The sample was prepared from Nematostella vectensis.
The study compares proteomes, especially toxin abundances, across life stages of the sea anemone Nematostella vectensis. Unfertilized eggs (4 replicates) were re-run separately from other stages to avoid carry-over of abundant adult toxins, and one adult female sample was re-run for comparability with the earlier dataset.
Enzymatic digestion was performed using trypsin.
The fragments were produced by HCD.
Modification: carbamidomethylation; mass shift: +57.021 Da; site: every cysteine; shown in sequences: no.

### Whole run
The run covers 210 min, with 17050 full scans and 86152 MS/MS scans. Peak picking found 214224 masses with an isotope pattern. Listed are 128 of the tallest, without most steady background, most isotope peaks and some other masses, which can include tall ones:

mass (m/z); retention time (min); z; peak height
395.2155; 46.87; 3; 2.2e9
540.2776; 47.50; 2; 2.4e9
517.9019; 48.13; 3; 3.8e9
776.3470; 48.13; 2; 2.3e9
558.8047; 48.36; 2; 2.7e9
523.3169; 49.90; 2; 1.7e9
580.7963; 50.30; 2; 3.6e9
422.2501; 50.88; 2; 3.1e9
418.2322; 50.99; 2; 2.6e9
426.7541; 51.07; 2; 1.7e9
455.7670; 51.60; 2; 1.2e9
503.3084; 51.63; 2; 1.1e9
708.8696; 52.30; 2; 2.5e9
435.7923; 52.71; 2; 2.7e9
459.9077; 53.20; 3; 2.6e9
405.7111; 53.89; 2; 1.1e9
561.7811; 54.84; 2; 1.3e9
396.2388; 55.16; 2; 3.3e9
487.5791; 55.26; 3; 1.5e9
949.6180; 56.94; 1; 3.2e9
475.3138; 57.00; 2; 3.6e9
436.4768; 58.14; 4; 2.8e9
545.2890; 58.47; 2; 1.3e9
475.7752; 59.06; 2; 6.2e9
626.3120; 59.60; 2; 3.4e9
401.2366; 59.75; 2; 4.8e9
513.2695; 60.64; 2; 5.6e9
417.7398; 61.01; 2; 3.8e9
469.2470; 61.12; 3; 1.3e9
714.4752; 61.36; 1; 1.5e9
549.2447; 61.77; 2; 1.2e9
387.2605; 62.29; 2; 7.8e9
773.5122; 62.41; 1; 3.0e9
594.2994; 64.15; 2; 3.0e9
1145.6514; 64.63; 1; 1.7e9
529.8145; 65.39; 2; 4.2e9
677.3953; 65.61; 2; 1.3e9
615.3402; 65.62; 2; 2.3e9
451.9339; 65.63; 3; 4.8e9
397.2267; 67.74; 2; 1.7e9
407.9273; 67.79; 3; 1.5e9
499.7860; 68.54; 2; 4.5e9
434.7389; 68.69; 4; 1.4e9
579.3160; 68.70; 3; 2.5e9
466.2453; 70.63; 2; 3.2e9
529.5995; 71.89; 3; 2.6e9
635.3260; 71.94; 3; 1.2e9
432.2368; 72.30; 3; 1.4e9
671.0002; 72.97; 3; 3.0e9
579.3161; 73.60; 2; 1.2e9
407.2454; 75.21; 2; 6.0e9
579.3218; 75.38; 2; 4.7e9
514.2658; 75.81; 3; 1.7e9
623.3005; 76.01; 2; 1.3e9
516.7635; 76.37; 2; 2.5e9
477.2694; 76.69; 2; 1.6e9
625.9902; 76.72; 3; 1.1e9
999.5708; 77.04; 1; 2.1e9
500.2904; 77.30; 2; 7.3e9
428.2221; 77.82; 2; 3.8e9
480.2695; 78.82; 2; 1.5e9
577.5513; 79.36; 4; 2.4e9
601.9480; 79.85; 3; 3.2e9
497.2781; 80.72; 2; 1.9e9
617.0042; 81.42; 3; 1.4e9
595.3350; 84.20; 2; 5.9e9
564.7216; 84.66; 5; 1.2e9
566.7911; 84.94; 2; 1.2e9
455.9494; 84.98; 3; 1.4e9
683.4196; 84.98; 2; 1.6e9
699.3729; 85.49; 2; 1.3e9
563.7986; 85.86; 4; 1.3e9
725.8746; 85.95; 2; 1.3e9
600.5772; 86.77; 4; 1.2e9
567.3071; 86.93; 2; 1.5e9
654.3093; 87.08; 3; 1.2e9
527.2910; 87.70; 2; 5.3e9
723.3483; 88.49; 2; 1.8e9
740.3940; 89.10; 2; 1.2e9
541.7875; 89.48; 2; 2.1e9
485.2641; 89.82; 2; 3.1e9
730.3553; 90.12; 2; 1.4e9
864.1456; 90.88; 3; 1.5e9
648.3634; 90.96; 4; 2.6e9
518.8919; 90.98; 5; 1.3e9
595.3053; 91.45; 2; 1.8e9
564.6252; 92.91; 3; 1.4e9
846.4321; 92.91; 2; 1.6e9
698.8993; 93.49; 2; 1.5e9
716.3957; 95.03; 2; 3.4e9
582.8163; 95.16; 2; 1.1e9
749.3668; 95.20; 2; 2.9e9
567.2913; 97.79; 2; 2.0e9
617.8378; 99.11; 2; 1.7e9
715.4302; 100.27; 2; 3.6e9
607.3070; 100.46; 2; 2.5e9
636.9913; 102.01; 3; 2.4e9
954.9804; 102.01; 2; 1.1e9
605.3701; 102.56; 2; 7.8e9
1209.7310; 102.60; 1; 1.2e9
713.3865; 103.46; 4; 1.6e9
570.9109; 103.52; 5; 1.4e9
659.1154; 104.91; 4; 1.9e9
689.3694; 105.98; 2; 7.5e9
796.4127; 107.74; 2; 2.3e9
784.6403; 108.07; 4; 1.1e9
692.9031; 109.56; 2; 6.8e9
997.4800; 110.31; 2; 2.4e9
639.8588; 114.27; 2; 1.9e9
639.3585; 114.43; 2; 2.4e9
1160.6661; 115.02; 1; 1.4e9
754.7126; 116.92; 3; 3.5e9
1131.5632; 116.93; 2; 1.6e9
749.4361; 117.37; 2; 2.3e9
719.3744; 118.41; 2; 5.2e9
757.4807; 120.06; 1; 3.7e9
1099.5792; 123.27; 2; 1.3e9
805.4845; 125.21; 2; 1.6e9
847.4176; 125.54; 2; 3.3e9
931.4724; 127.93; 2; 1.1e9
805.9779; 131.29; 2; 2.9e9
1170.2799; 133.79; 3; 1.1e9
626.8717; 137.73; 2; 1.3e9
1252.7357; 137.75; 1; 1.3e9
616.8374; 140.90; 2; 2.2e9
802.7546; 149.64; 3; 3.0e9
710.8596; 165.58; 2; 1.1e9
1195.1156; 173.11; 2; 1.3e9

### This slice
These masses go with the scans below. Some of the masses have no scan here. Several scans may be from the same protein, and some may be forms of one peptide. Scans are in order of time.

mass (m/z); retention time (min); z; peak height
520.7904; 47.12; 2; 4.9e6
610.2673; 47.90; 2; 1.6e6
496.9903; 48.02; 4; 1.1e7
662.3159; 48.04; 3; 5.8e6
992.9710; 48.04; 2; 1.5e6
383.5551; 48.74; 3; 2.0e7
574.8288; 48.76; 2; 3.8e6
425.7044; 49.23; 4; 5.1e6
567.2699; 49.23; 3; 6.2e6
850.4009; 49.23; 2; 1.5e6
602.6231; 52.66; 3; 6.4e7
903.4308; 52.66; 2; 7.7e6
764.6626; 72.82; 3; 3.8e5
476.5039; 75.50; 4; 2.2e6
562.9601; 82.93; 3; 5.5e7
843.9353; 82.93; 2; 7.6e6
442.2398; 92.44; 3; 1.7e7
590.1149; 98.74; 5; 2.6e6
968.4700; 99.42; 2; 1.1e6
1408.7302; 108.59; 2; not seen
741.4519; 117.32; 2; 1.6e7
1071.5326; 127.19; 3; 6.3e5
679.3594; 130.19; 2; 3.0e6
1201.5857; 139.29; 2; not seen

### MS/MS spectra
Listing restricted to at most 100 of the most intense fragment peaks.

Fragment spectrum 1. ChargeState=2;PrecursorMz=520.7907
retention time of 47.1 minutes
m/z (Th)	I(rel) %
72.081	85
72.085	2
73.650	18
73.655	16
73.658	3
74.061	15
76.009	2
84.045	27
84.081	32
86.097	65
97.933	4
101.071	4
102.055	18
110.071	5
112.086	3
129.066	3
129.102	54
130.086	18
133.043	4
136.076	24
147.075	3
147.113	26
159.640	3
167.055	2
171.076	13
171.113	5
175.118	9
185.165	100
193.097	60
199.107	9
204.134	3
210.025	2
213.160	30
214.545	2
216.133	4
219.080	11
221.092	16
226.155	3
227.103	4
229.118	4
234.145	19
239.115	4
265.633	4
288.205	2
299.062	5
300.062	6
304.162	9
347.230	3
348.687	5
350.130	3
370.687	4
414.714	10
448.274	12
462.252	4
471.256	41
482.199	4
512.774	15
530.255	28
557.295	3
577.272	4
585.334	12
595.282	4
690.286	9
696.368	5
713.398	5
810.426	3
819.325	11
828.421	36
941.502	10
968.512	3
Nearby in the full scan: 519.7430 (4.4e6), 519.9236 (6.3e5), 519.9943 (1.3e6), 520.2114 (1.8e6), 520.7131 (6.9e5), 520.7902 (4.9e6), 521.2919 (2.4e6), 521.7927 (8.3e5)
Peak assignments:
147.11: y1
234.15: y2
347.23: y3
448.27: y4
585.33: y5
713.40: y6
828.42: y7
414.71: y7(2+)
941.50: y8
471.26: y8(2+)
213.16: b2
129.10: y1-H2O
130.09: y1-NH3
216.13: y2-H2O
696.37: y6-NH3
348.69: y6-NH3(2+)
462.25: y8-H2O(2+)
185.17: a2
229.12: internal-LD
239.12: internal-HT
482.20: internal-DQHT
72.08: immonium V
74.06: immonium T
84.05: immonium Q-NH3
84.08: immonium K-NH3
86.10: immonium L/I
101.07: immonium Q
110.07: immonium H
Putative peptide: VLDQHTLSK
Assignment confidence: confident, 99%

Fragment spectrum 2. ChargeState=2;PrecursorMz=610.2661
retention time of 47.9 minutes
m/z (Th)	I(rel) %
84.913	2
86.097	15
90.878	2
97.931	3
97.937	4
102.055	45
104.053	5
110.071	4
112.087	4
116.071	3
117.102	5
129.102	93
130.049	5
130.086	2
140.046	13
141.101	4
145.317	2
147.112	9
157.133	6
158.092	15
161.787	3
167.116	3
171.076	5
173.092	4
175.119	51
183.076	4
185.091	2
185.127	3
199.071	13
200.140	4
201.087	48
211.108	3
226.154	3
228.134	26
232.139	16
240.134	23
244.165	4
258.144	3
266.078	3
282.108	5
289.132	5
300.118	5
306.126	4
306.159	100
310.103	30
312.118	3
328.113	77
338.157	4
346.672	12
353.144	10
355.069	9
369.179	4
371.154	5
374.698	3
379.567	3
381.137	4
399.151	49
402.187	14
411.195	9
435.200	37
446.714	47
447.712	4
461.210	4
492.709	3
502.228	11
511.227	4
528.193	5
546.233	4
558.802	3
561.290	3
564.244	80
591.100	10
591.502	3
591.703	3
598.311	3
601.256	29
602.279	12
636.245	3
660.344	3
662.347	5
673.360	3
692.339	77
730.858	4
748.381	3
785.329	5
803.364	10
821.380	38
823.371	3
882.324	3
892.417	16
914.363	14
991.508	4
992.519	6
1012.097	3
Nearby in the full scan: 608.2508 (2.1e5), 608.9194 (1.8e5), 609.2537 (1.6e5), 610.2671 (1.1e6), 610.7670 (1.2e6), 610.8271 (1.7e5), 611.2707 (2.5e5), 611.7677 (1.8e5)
Peak assignments:
175.12: y1
306.16: y2
435.20: y3
564.24: y4
692.34: y5
346.67: y5(2+)
821.38: y6
411.20: y6(2+)
892.42: y7
446.71: y7(2+)
199.07: b2
328.11: b3
399.15: b4
528.19: b5
785.33: b7
914.36: b8
158.09: y1-NH3
289.13: y2-NH3
546.23: y4-H2O
338.16: y5-NH3(2+)
803.36: y6-H2O
402.19: y6-H2O(2+)
502.23: y8-H2O(2+)
310.10: b3-H2O
381.14: b4-H2O
171.08: a2
300.12: a3
371.15: a4
601.26: parent-H2O(2+)
173.09: internal-EA-CO
183.08: internal-EA-H2O
201.09: internal-EA
240.13: internal-EK-H2O
258.14: internal-EK
102.06: immonium E
104.05: immonium M
112.09: immonium R-NH3
Putative peptide: [Gln->pyro-Glu]-QSEAEKEEMR
Assignment confidence: confident, 99%

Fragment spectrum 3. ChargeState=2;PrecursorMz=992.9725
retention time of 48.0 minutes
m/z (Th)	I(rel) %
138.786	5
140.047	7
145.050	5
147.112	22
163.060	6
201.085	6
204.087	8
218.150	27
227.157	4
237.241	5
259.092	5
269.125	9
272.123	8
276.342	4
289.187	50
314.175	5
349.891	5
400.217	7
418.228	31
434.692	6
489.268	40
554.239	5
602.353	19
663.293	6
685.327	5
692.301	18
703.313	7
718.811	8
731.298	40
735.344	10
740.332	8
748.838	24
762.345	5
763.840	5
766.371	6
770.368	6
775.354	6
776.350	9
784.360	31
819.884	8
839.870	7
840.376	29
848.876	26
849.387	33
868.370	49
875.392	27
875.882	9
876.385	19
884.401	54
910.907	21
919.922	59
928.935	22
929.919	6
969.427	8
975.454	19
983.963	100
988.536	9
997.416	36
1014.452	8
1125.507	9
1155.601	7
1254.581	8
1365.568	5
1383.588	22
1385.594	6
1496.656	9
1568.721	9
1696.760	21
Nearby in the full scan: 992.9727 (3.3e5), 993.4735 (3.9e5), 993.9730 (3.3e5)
Peak assignments:
147.11: y1
218.15: y2
289.19: y3
418.23: y4
489.27: y5
602.35: y6
988.54: y9
868.37: b7
997.42: b8
1125.51: b9
1383.59: b11
692.30: b11(2+)
748.84: b12(2+)
784.36: b13(2+)
1696.76: b14
848.88: b14(2+)
884.40: b15(2+)
919.92: b16(2+)
400.22: y4-H2O
269.13: b2-NH3
1365.57: b11-H2O
740.33: b12-NH3(2+)
775.35: b13-H2O(2+)
839.87: b14-H2O(2+)
840.38: b14-NH3(2+)
875.39: b15-H2O(2+)
875.88: b15-NH3(2+)
910.91: b16-H2O(2+)
983.96: parent-H2O(2+)
201.09: internal-AE
259.09: internal-EE
272.12: internal-AEA
876.39: b15-NH3(2+) 13C
Putative peptide: ERENAMHEKEELAEAAK
Assignment confidence: confident, 99%

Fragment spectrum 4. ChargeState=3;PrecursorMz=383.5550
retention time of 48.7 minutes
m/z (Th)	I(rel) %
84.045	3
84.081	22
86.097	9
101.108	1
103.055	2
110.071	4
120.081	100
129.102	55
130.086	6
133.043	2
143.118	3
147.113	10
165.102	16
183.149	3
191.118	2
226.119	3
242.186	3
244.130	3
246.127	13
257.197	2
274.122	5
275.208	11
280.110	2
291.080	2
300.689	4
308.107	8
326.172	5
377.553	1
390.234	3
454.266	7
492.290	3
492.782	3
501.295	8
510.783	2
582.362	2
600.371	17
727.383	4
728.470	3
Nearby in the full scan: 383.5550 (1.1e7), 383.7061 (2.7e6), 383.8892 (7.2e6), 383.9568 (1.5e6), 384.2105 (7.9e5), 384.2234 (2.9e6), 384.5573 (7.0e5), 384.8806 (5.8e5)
Peak assignments:
147.11: y1
275.21: y2
390.23: y3
600.37: y5
300.69: y5(2+)
728.47: y6
501.30: y8(2+)
308.11: b2
129.10: y1-H2O
130.09: y1-NH3
257.20: y2-H2O
582.36: y5-H2O
492.29: y8-H2O(2+)
492.78: y8-NH3(2+)
280.11: a2
377.55: parent-H2O(3+)
242.19: internal-IK
244.13: internal-DK
246.13: internal-CI-CO
274.12: internal-CI
326.17: internal-PID
454.27: internal-KPID
84.08: immonium K-NH3
86.10: immonium L/I
101.11: immonium K
120.08: immonium F
133.04: immonium C(cam)
Putative peptide: FCIKPIDKK
Assignment confidence: confident, 99%

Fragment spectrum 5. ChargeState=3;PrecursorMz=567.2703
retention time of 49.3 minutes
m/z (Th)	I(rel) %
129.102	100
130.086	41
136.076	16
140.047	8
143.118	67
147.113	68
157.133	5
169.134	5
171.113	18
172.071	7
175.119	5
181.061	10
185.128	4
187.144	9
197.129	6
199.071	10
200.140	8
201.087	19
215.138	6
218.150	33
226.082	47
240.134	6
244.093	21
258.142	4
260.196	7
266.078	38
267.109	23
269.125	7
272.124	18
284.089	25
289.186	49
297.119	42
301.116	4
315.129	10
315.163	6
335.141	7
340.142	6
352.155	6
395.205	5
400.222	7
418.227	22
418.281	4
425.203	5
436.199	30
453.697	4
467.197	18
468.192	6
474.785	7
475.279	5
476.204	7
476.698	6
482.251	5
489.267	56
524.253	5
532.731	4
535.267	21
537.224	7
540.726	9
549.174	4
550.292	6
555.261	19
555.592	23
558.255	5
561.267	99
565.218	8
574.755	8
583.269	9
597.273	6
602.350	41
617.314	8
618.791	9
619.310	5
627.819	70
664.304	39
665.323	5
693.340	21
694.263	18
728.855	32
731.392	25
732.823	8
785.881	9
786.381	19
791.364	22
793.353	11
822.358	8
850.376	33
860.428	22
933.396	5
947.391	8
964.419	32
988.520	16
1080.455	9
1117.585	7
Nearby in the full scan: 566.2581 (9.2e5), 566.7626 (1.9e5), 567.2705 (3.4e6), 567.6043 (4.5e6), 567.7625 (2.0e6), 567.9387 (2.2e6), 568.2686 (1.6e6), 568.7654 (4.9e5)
Relative to scan 3, this peptide measures about 285.14 Da lighter. The peaks in common include scan 3's y1, y2, y3, y4, y5, y6 and y9.
Peak assignments:
147.11: y1
218.15: y2
289.19: y3
418.23: y4
489.27: y5
602.35: y6
731.39: y7
860.43: y8
988.52: y9
1117.59: y10
627.82: y11(2+)
693.34: y12(2+)
728.86: y13(2+)
785.88: y14(2+)
524.25: y14(3+)
244.09: b2
315.13: b3
129.10: y1-H2O
130.09: y1-NH3
200.14: y2-H2O
400.22: y4-H2O
550.29: y10-H2O(2+)
619.31: y11-NH3(2+)
226.08: b2-H2O
297.12: b3-H2O
565.22: b5-H2O
694.26: b6-H2O
822.36: b7-H2O
476.20: b8-H2O(2+)
476.70: b8-NH3(2+)
540.73: b9-H2O(2+)
597.27: b10-H2O(2+)
732.82: b13-H2O(2+)
561.27: parent-H2O(3+)
157.13: internal-LA-CO
185.13: internal-LA
201.09: internal-AE
240.13: internal-EK-H2O
258.14: internal-EK
267.11: internal-HE
272.12: internal-AEA
340.14: internal-AMH
395.21: internal-HEK
Putative peptide: ENAMHEKEELAEAAK
Assignment confidence: confident, 99%

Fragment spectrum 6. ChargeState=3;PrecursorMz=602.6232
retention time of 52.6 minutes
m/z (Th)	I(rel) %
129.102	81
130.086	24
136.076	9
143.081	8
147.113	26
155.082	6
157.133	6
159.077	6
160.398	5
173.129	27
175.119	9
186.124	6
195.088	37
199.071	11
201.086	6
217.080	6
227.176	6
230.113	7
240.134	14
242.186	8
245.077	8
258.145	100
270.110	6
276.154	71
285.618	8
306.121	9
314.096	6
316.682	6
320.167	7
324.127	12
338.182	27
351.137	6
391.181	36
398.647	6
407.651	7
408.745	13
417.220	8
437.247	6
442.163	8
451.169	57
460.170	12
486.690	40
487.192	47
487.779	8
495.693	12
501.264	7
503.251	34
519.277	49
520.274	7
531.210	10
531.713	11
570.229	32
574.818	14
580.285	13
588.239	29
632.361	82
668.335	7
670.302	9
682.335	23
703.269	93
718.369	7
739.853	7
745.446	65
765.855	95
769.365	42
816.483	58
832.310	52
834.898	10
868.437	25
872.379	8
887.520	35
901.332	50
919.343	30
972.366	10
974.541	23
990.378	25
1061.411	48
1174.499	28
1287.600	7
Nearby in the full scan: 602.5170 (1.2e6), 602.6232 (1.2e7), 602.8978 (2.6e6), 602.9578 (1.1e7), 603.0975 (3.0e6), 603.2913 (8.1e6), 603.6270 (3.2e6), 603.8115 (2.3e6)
Peak assignments:
147.11: y1
276.15: y2
391.18: y3
519.28: y4
632.36: y5
316.68: y5(2+)
745.45: y6
816.48: y7
408.75: y7(2+)
887.52: y8
974.54: y9
487.78: y9(2+)
834.90: y15(2+)
195.09: b2
324.13: b3
487.19: b4
588.24: b5
703.27: b6
832.31: b7
919.34: b8
460.17: b8(2+)
990.38: b9
495.69: b9(2+)
1061.41: b10
531.21: b10(2+)
1174.50: b11
765.86: b14(2+)
129.10: y1-H2O
130.09: y1-NH3
258.15: y2-H2O
501.26: y4-H2O
306.12: b3-H2O
570.23: b5-H2O
285.62: b5-H2O(2+)
407.65: b7-H2O(2+)
901.33: b8-H2O
451.17: b8-H2O(2+)
972.37: b9-H2O
486.69: b9-H2O(2+)
143.08: internal-AA
159.08: internal-SA
199.07: internal-TD-H2O
217.08: internal-TD
227.18: internal-LI
230.11: internal-SAA
242.19: internal-IK
245.08: internal-DE
136.08: immonium Y
531.71: b10(2+) 13C
Putative peptide: HGEYTDESAALIKDEK
Assignment confidence: confident, 99%

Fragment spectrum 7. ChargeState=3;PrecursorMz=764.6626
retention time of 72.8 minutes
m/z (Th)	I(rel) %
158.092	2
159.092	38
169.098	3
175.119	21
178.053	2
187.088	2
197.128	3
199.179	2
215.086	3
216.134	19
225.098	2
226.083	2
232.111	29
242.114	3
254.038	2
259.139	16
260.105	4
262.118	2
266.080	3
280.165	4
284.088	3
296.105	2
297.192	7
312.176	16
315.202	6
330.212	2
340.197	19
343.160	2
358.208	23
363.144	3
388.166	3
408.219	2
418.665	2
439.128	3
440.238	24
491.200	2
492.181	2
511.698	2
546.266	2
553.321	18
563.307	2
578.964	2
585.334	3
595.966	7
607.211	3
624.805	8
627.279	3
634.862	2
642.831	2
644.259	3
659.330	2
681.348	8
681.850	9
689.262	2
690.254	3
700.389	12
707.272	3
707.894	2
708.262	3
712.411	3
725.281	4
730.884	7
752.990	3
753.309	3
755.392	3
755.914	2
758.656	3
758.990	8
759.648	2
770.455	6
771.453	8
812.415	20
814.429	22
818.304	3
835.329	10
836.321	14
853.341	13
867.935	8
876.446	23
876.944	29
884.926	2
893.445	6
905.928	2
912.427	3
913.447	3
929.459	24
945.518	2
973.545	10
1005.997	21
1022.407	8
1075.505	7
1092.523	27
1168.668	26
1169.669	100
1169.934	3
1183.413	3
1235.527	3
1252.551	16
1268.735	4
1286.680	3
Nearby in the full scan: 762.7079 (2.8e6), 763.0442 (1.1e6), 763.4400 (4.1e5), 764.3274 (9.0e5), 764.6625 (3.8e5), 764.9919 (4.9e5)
Peak assignments:
175.12: y1
312.18: y2
440.24: y3
553.32: y4
700.39: y5
814.43: y6
929.46: y7
1092.52: y8
1252.55: y9
725.28: b6
363.14: b6(2+)
853.34: b7
158.09: y1-NH3
912.43: y7-NH3
1075.51: y8-NH3
1235.53: y9-NH3
225.10: b2-H2O
226.08: b2-NH3
491.20: b4-H2O
492.18: b4-NH3
607.21: b5-NH3
707.27: b6-H2O
708.26: b6-NH3
835.33: b7-H2O
836.32: b7-NH3
418.67: b7-NH3(2+)
1022.41: b8-NH3
511.70: b8-NH3(2+)
758.66: parent-NH3(3+)
439.13: internal-CYD
159.09: immonium W
758.99: parent-NH3(3+) 13C
Putative peptide: QNHEDTQWCYDNFIQHR isolated at M+1
Assignment confidence: confident, 99%

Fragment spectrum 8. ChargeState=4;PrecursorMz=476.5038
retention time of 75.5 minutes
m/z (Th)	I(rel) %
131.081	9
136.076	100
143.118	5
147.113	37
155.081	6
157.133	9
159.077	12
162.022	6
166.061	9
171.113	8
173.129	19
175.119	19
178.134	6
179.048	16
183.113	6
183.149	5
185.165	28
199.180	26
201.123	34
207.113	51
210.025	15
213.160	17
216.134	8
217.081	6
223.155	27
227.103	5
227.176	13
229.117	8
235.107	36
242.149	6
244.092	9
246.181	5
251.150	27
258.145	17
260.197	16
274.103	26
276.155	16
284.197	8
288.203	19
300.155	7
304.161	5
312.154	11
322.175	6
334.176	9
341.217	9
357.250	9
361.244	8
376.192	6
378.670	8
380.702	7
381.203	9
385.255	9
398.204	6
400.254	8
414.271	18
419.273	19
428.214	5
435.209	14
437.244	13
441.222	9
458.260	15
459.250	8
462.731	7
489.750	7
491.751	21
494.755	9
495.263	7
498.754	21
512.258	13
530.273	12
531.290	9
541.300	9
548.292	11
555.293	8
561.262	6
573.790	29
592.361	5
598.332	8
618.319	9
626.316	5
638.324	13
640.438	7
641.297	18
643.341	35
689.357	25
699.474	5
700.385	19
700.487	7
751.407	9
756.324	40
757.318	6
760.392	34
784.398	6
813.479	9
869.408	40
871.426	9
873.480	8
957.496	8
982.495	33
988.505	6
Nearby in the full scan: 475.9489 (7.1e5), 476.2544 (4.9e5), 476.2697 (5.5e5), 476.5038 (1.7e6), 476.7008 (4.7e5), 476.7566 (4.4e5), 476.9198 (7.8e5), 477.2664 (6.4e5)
Peak assignments:
147.11: y1
276.16: y2
618.32: y5
689.36: y6
760.39: y7
380.70: y7(2+)
873.48: y8
437.24: y8(2+)
988.51: y9
494.76: y9(2+)
530.27: y10(2+)
573.79: y11(2+)
216.13: b2
400.25: b4
643.34: b6
322.18: b6(2+)
258.15: y2-H2O
626.32: b6-NH3
381.20: y7(2+) 13C
Putative peptide: SKALQDLSADLAAARDEK isolated at M+1
Assignment confidence: confident, 99%

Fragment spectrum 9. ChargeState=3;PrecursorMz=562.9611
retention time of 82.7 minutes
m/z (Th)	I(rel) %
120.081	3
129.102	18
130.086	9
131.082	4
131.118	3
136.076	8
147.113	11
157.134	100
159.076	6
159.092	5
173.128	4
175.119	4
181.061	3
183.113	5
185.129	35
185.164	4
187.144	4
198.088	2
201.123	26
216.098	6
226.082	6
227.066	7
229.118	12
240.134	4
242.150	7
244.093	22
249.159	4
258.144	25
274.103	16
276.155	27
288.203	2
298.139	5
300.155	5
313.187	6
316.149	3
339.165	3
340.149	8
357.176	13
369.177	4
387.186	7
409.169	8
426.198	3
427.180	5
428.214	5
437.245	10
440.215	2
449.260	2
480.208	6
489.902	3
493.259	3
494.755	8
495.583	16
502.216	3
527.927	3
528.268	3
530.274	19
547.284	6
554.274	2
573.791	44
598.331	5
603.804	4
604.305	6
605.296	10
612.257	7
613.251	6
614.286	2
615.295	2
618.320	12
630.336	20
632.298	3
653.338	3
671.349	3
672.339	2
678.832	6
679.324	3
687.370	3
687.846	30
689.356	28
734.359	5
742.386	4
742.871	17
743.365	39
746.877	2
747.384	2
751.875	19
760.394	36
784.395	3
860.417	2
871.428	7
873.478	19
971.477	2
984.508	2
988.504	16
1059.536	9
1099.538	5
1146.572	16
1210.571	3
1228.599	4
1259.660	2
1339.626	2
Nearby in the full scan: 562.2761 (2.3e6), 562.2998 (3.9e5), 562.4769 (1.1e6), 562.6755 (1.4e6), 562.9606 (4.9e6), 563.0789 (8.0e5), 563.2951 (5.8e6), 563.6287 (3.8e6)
Peak assignments:
147.11: y1
276.16: y2
547.28: y4
618.32: y5
689.36: y6
760.39: y7
873.48: y8
437.25: y8(2+)
988.50: y9
494.76: y9(2+)
1059.54: y10
530.27: y10(2+)
1146.57: y11
573.79: y11(2+)
1259.66: y12
630.34: y12(2+)
687.85: y13(2+)
751.88: y14(2+)
185.13: b2
313.19: b3
428.21: b4
129.10: y1-H2O
130.09: y1-NH3
258.14: y2-H2O
671.35: y6-H2O
742.39: y7-H2O
743.37: y7-NH3
971.48: y9-NH3
742.87: y14-H2O(2+)
157.13: a2
131.08: internal-SA-CO
159.08: internal-SA
173.13: internal-LS-CO
183.11: internal-LS-H2O
201.12: internal-LS
216.10: internal-QD-CO
229.12: internal-DL
242.15: internal-LQ
244.09: internal-QD
274.10: internal-SAD
298.14: internal-DLS-H2O
300.16: internal-ADL
316.15: internal-DLS
357.18: internal-LQD
387.19: internal-DLSA
Putative peptide: ALQDLSADLAAARDEK
Assignment confidence: confident, 99%

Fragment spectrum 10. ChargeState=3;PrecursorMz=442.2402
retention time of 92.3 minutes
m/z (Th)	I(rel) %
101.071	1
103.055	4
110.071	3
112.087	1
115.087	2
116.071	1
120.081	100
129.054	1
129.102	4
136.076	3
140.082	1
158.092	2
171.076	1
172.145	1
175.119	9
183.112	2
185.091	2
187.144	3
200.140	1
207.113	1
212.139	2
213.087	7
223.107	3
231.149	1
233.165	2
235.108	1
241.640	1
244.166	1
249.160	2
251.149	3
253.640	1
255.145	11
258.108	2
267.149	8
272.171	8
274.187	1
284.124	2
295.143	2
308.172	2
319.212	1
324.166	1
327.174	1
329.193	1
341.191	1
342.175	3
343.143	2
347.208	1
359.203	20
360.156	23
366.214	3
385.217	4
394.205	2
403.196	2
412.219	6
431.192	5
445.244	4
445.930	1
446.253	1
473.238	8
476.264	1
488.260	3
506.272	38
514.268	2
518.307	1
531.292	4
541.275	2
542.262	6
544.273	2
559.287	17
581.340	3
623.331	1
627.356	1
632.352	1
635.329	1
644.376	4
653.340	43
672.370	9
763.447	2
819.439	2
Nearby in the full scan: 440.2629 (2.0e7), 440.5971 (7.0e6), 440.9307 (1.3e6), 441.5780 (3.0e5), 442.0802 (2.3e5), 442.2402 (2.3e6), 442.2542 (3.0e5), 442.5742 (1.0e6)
Peak assignments:
175.12: y1
272.17: y2
359.20: y3
506.27: y4
253.64: y4(2+)
653.34: y5
327.17: y5(2+)
200.14: b2
412.22: b4
559.29: b5
672.37: b6
819.44: b7
158.09: y1-NH3
255.15: y2-NH3
341.19: y3-H2O
342.18: y3-NH3
488.26: y4-H2O
635.33: y5-H2O
183.11: b2-NH3
394.21: b4-H2O
541.28: b5-H2O
542.26: b5-NH3
172.15: a2
531.29: a5
644.38: a6
185.09: internal-SP
207.11: internal-FS-CO
213.09: internal-PD
235.11: internal-FS
267.15: internal-FF-CO
284.12: internal-APD
295.14: internal-FF
360.16: internal-PDF
431.19: internal-APDF
473.24: internal-PDFI
112.09: immonium R-NH3
120.08: immonium F
Putative peptide: KAPDFIFFSPR
Assignment confidence: confident, 99%

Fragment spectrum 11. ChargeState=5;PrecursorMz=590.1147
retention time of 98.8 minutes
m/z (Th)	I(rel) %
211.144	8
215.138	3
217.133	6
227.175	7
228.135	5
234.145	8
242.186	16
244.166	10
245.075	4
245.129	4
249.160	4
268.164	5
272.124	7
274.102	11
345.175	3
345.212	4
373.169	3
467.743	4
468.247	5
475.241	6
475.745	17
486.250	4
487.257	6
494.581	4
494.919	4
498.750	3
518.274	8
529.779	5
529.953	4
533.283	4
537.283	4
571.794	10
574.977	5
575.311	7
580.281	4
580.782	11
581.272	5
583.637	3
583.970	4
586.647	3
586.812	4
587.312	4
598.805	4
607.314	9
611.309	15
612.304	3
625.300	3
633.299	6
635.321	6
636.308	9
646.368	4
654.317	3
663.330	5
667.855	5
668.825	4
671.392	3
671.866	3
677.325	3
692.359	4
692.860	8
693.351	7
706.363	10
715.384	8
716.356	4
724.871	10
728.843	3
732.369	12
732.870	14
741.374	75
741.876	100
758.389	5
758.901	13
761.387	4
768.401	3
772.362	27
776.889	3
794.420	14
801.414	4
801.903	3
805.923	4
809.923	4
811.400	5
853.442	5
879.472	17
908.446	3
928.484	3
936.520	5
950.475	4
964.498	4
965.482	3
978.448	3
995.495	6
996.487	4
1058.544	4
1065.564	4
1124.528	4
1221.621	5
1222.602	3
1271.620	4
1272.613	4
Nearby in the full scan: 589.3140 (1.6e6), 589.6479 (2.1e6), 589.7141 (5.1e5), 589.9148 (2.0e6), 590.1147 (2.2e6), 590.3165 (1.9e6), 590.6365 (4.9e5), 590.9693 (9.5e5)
Peak assignments:
244.17: y2
345.21: y3
1058.54: y9
529.78: y9(2+)
1221.62: y10
611.31: y10(2+)
667.86: y11(2+)
724.87: y12(2+)
809.92: y14(2+)
758.39: b6
928.48: b8
571.79: b10(2+)
607.31: b11(2+)
692.36: b13(2+)
805.92: b15(2+)
575.31: b16(3+)
1065.56: b19(2+)
716.36: y12-NH3(2+)
801.41: y14-NH3(2+)
950.48: y17-H2O(2+)
853.44: b7-H2O
598.81: b11-NH3(2+)
692.86: b13(2+) 13C
Putative peptide: KHTDLYLGVDALGLNIYDQNDKLTPK isolated at M+2
Assignment confidence: confident, 99%

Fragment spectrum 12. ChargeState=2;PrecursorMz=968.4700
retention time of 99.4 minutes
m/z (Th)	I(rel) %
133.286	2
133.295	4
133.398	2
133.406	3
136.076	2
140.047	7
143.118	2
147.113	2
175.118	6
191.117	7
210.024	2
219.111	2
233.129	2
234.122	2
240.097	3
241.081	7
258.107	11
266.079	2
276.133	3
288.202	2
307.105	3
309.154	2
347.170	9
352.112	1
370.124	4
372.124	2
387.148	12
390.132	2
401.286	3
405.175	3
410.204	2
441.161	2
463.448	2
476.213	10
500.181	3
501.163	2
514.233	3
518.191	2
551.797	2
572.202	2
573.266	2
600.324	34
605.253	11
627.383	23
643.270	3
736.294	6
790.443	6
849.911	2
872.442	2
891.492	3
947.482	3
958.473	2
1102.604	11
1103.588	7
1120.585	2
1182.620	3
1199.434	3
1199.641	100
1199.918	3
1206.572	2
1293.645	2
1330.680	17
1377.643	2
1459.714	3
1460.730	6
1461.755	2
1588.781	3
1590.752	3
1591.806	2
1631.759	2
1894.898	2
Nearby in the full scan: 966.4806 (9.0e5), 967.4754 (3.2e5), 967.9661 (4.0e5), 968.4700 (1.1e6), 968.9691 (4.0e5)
Peak assignments:
175.12: y1
288.20: y2
401.29: y3
627.38: y5
790.44: y6
891.49: y7
551.80: y9(2+)
1199.64: y10
600.32: y10(2+)
1330.68: y11
1459.71: y12
219.11: b2
347.17: b3
476.21: b4
605.25: b5
736.29: b6
1182.62: y10-NH3
849.91: y14-H2O(2+)
191.12: a2
240.10: internal-QE-H2O
258.11: internal-QE
276.13: internal-FQ
309.15: internal-PPN
372.12: internal-EEM-H2O
387.15: internal-QEE
390.13: internal-EEM
405.18: internal-FQE
410.20: internal-PPNT
518.19: internal-QEEM
573.27: internal-PPNTY
136.08: immonium Y
1460.73: y12 13C
Putative peptide: AFQEEMPPNTYPEILR isolated at M+1
Assignment confidence: confident, 99%

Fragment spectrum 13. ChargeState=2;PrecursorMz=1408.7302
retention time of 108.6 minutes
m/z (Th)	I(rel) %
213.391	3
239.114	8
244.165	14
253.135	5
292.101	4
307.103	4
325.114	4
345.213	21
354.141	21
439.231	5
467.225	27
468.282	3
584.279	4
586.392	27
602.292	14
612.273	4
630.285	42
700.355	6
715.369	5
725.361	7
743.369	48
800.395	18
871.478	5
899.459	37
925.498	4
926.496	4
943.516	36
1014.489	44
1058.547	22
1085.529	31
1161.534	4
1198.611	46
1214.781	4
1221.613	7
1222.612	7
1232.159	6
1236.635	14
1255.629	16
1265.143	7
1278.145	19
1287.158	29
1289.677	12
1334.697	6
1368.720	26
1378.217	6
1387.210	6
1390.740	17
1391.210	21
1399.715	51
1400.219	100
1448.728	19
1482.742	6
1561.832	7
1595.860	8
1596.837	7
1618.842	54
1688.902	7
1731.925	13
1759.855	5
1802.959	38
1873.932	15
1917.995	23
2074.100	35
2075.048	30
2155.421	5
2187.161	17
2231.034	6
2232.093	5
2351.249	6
Peak assignments:
244.17: y2
345.21: y3
586.39: y5
943.52: y8
1058.55: y9
1221.61: y10
1334.70: y11
1448.73: y12
1561.83: y13
1618.84: y14
1731.93: y15
1802.96: y16
1918.00: y17
2074.10: y19
2187.16: y20
1232.16: y22(2+)
1289.68: y23(2+)
239.11: b2
354.14: b3
467.23: b4
630.29: b5
743.37: b6
800.40: b7
899.46: b8
1014.49: b9
1085.53: b10
1198.61: b11
1255.63: b12
1368.72: b13
1482.74: b14
1595.86: b15
1873.93: b17
2231.03: b20
1236.64: b22(2+)
1287.16: b23(2+)
925.50: y8-H2O
926.50: y8-NH3
612.27: b5-H2O
725.36: b6-H2O
1278.15: b23-H2O(2+)
439.23: a4
602.29: a5
1399.72: parent-H2O(2+)
1400.22: parent-NH3(2+)
1222.61: y10 13C
Putative peptide: HTDLYLGVDALGLNIYDQNDKLTPK
Assignment confidence: confident, 99%

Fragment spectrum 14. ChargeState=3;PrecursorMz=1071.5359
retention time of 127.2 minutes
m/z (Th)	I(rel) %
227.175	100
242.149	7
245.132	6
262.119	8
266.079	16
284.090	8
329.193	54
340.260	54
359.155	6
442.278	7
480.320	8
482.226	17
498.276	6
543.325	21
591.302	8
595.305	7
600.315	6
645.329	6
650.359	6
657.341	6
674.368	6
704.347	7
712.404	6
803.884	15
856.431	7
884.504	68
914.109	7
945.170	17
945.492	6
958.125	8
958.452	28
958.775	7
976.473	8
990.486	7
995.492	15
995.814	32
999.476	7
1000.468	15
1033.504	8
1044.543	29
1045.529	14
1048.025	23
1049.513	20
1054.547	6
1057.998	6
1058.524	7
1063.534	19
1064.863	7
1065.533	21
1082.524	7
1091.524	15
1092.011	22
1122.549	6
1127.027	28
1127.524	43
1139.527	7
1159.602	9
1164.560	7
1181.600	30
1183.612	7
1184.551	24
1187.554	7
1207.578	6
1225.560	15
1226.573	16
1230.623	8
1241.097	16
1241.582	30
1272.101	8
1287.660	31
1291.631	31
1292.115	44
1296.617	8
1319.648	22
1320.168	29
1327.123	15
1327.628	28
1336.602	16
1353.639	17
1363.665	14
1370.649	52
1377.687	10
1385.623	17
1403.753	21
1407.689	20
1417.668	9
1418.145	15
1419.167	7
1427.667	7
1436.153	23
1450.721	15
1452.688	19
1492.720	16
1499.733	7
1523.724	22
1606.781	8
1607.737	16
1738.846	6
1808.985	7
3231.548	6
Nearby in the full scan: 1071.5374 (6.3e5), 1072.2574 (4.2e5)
Peak assignments:
329.19: y3
442.28: y4
543.33: y5
674.37: y6
884.50: y8
1044.54: y9
1181.60: y10
591.30: y10(2+)
1296.62: y11
1606.78: y13
803.88: y13(2+)
1091.52: y18(2+)
1127.03: y19(2+)
1184.55: y20(2+)
1241.10: y21(2+)
1291.63: y22(2+)
1327.12: y23(2+)
1370.65: y24(2+)
1436.15: y25(2+)
1492.72: y26(2+)
227.18: b2
340.26: b3
657.34: y6-NH3
1164.56: y10-NH3
1082.52: y18-H2O(2+)
1427.67: y25-NH3(2+)
712.40: b7-H2O
1064.86: parent-H2O(3+)
245.13: internal-IM
1127.52: y19(2+) 13C
1327.63: y23(2+) 13C
Putative peptide: IIIMSATLDAGKFQDYFDHCPLMTIPGR isolated at M+2
Assignment confidence: confident, 99%

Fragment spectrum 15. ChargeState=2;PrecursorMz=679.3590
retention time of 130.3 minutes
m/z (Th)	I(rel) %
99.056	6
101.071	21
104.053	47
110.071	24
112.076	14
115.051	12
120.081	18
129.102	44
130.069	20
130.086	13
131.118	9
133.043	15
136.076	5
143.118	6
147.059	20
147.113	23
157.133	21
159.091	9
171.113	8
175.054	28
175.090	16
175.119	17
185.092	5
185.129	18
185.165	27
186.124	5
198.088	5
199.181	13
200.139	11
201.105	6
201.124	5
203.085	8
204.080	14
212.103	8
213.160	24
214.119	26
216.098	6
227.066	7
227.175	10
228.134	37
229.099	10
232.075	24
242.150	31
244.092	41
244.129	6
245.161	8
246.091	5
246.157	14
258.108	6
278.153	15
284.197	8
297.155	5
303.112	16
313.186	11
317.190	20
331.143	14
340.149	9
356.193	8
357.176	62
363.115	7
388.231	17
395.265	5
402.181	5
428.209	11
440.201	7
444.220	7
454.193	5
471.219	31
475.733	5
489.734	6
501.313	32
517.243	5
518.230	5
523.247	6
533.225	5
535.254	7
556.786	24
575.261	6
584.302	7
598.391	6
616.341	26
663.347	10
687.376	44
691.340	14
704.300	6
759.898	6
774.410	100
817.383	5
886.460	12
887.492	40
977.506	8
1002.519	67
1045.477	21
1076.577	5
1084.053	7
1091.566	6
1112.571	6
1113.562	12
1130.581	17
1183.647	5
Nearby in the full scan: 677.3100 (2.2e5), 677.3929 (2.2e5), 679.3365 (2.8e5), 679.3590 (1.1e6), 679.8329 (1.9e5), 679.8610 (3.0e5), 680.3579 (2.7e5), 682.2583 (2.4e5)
Peak assignments:
175.12: y1
246.16: y2
317.19: y3
388.23: y4
501.31: y5
616.34: y6
687.38: y7
774.41: y8
887.49: y9
1002.52: y10
1130.58: y11
115.05: b1
228.13: b2
356.19: b3
471.22: b4
584.30: b5
1113.56: y11-NH3
556.79: y11-H2O(2+)
454.19: b4-NH3
200.14: a2
214.12: internal-AAA
357.18: internal-LQD
101.07: immonium Q
Putative peptide: [Carbamyl]-ALQDLSADLAAAR
Assignment confidence: likely, 80%
Other candidates: another sequence or form, unlikely, 20%

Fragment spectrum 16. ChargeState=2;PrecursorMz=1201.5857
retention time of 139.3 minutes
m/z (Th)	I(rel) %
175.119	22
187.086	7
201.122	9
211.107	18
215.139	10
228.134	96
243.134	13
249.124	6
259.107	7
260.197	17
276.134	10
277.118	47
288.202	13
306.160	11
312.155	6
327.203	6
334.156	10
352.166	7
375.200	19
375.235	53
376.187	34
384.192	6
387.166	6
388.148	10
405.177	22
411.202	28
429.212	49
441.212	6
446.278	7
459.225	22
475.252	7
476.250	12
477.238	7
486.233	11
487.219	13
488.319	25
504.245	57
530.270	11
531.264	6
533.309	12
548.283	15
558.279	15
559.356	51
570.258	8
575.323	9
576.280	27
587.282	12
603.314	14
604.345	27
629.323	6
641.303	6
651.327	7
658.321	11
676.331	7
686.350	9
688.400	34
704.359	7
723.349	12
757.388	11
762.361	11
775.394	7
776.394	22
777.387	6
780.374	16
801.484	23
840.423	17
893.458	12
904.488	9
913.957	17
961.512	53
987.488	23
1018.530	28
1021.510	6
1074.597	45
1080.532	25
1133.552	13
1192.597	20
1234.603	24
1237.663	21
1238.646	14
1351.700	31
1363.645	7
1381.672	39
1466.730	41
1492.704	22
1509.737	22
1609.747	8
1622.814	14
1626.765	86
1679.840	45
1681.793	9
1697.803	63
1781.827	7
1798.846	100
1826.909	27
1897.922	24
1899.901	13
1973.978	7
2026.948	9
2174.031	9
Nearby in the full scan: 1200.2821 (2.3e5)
Peak assignments:
260.20: y2
446.28: y3
533.31: y4
604.35: y5
776.39: y7
904.49: y8
1018.53: y9
1133.55: y10
1234.60: y11
1381.67: y12
1509.74: y13
1622.81: y14
1679.84: y15
840.42: y15(2+)
1826.91: y16
913.96: y16(2+)
1973.98: y17
987.49: y17(2+)
1080.53: y18(2+)
243.13: b2
429.21: b3
576.28: b4
723.35: b5
780.37: b6
893.46: b7
1021.51: b8
1798.85: b15
1492.70: y13-NH3
411.20: b3-H2O
762.36: b6-H2O
1781.83: b15-NH3
215.14: a2
548.28: a4
1192.60: parent-H2O(2+)
249.12: internal-FT
276.13: internal-QF
306.16: internal-WF-CO
334.16: internal-WF
352.17: internal-FFG
Putative peptide: EIWFFGLQFTDNKGDASWLK
Assignment confidence: probable, 90%
Probably mixed in: VQFEVTACDNYLCLEALSLR/2 at m/z 1201.08, with y1 175.12, b2 228.13, y2 288.20, b3 375.20, y3 375.24, y4 488.32, b4 504.25, y5 559.36, b5 603.31, y6 688.40, b6 704.36, b7 775.39, y7 801.48, y8 961.51, y9 1074.60, y10 1237.66, y11 1351.70, y12 1466.73, y13 1626.77, y14 1697.80, y16 1897.92, y17 2026.95, y18 2174.03

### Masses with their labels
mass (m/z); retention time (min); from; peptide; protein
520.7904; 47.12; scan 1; VLDQHTLSK; FERM domain-containing protein (A7SXF9)
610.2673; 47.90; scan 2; [Gln->pyro-Glu]-QSEAEKEEMR; FERM domain-containing protein (A7SXF9)
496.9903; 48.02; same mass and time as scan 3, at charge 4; ERENAMHEKEELAEAAK; FERM domain-containing protein (A7SXF9)
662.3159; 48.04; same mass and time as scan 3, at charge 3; ERENAMHEKEELAEAAK; FERM domain-containing protein (A7SXF9)
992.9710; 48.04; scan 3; ERENAMHEKEELAEAAK; FERM domain-containing protein (A7SXF9)
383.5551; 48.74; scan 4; FCIKPIDKK; FERM domain-containing protein (A7SXF9)
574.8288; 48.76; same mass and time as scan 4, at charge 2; FCIKPIDKK; FERM domain-containing protein (A7SXF9)
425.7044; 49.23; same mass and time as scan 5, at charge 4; ENAMHEKEELAEAAK; FERM domain-containing protein (A7SXF9)
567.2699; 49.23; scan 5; ENAMHEKEELAEAAK; FERM domain-containing protein (A7SXF9)
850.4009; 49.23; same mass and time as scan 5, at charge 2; ENAMHEKEELAEAAK; FERM domain-containing protein (A7SXF9)
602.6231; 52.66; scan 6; HGEYTDESAALIKDEK; FERM domain-containing protein (A7SXF9)
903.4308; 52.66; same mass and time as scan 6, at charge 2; HGEYTDESAALIKDEK; FERM domain-containing protein (A7SXF9)
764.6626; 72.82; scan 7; QNHEDTQWCYDNFIQHR isolated at M+1; RNA helicase (A7SUG0)
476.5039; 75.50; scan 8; SKALQDLSADLAAARDEK isolated at M+1; FERM domain-containing protein (A7SXF9)
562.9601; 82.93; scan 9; ALQDLSADLAAARDEK; FERM domain-containing protein (A7SXF9)
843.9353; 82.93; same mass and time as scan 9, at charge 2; ALQDLSADLAAARDEK; FERM domain-containing protein (A7SXF9)
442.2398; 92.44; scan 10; KAPDFIFFSPR; FERM domain-containing protein (A7SXF9)
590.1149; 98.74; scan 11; KHTDLYLGVDALGLNIYDQNDKLTPK isolated at M+2; FERM domain-containing protein (A7SXF9)
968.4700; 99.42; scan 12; AFQEEMPPNTYPEILR isolated at M+1; RNA helicase (A7SUG0)
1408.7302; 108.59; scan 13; HTDLYLGVDALGLNIYDQNDKLTPK; FERM domain-containing protein (A7SXF9)
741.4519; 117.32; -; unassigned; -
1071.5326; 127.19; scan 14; IIIMSATLDAGKFQDYFDHCPLMTIPGR isolated at M+2; RNA helicase (A7SUG0)
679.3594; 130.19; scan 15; [Carbamyl]-ALQDLSADLAAAR (uncertain); FERM domain-containing protein (A7SXF9), if the peptide is right
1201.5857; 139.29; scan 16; EIWFFGLQFTDNKGDASWLK; FERM domain-containing protein (A7SXF9)

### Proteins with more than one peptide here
- Scans 1, 2, 3, 4, 5, 6, 8, 9, 10, 11, 13 and 16: 12 peptides of FERM domain-containing protein (NEMVEDRAFT_v1g247943, A7SXF9). These scans cover residues 45-64, 138-153, 159-167, 214-239, 257-275, 348-357, 408-424 and 523-540 of its 581 residues. Scan 15 may belong here too.
- Scans 7, 12 and 14: 3 peptides of RNA helicase (NEMVEDRAFT_v1g132292, A7SUG0). These scans cover residues 55-82, 256-271 and 403-419 of its 469 residues.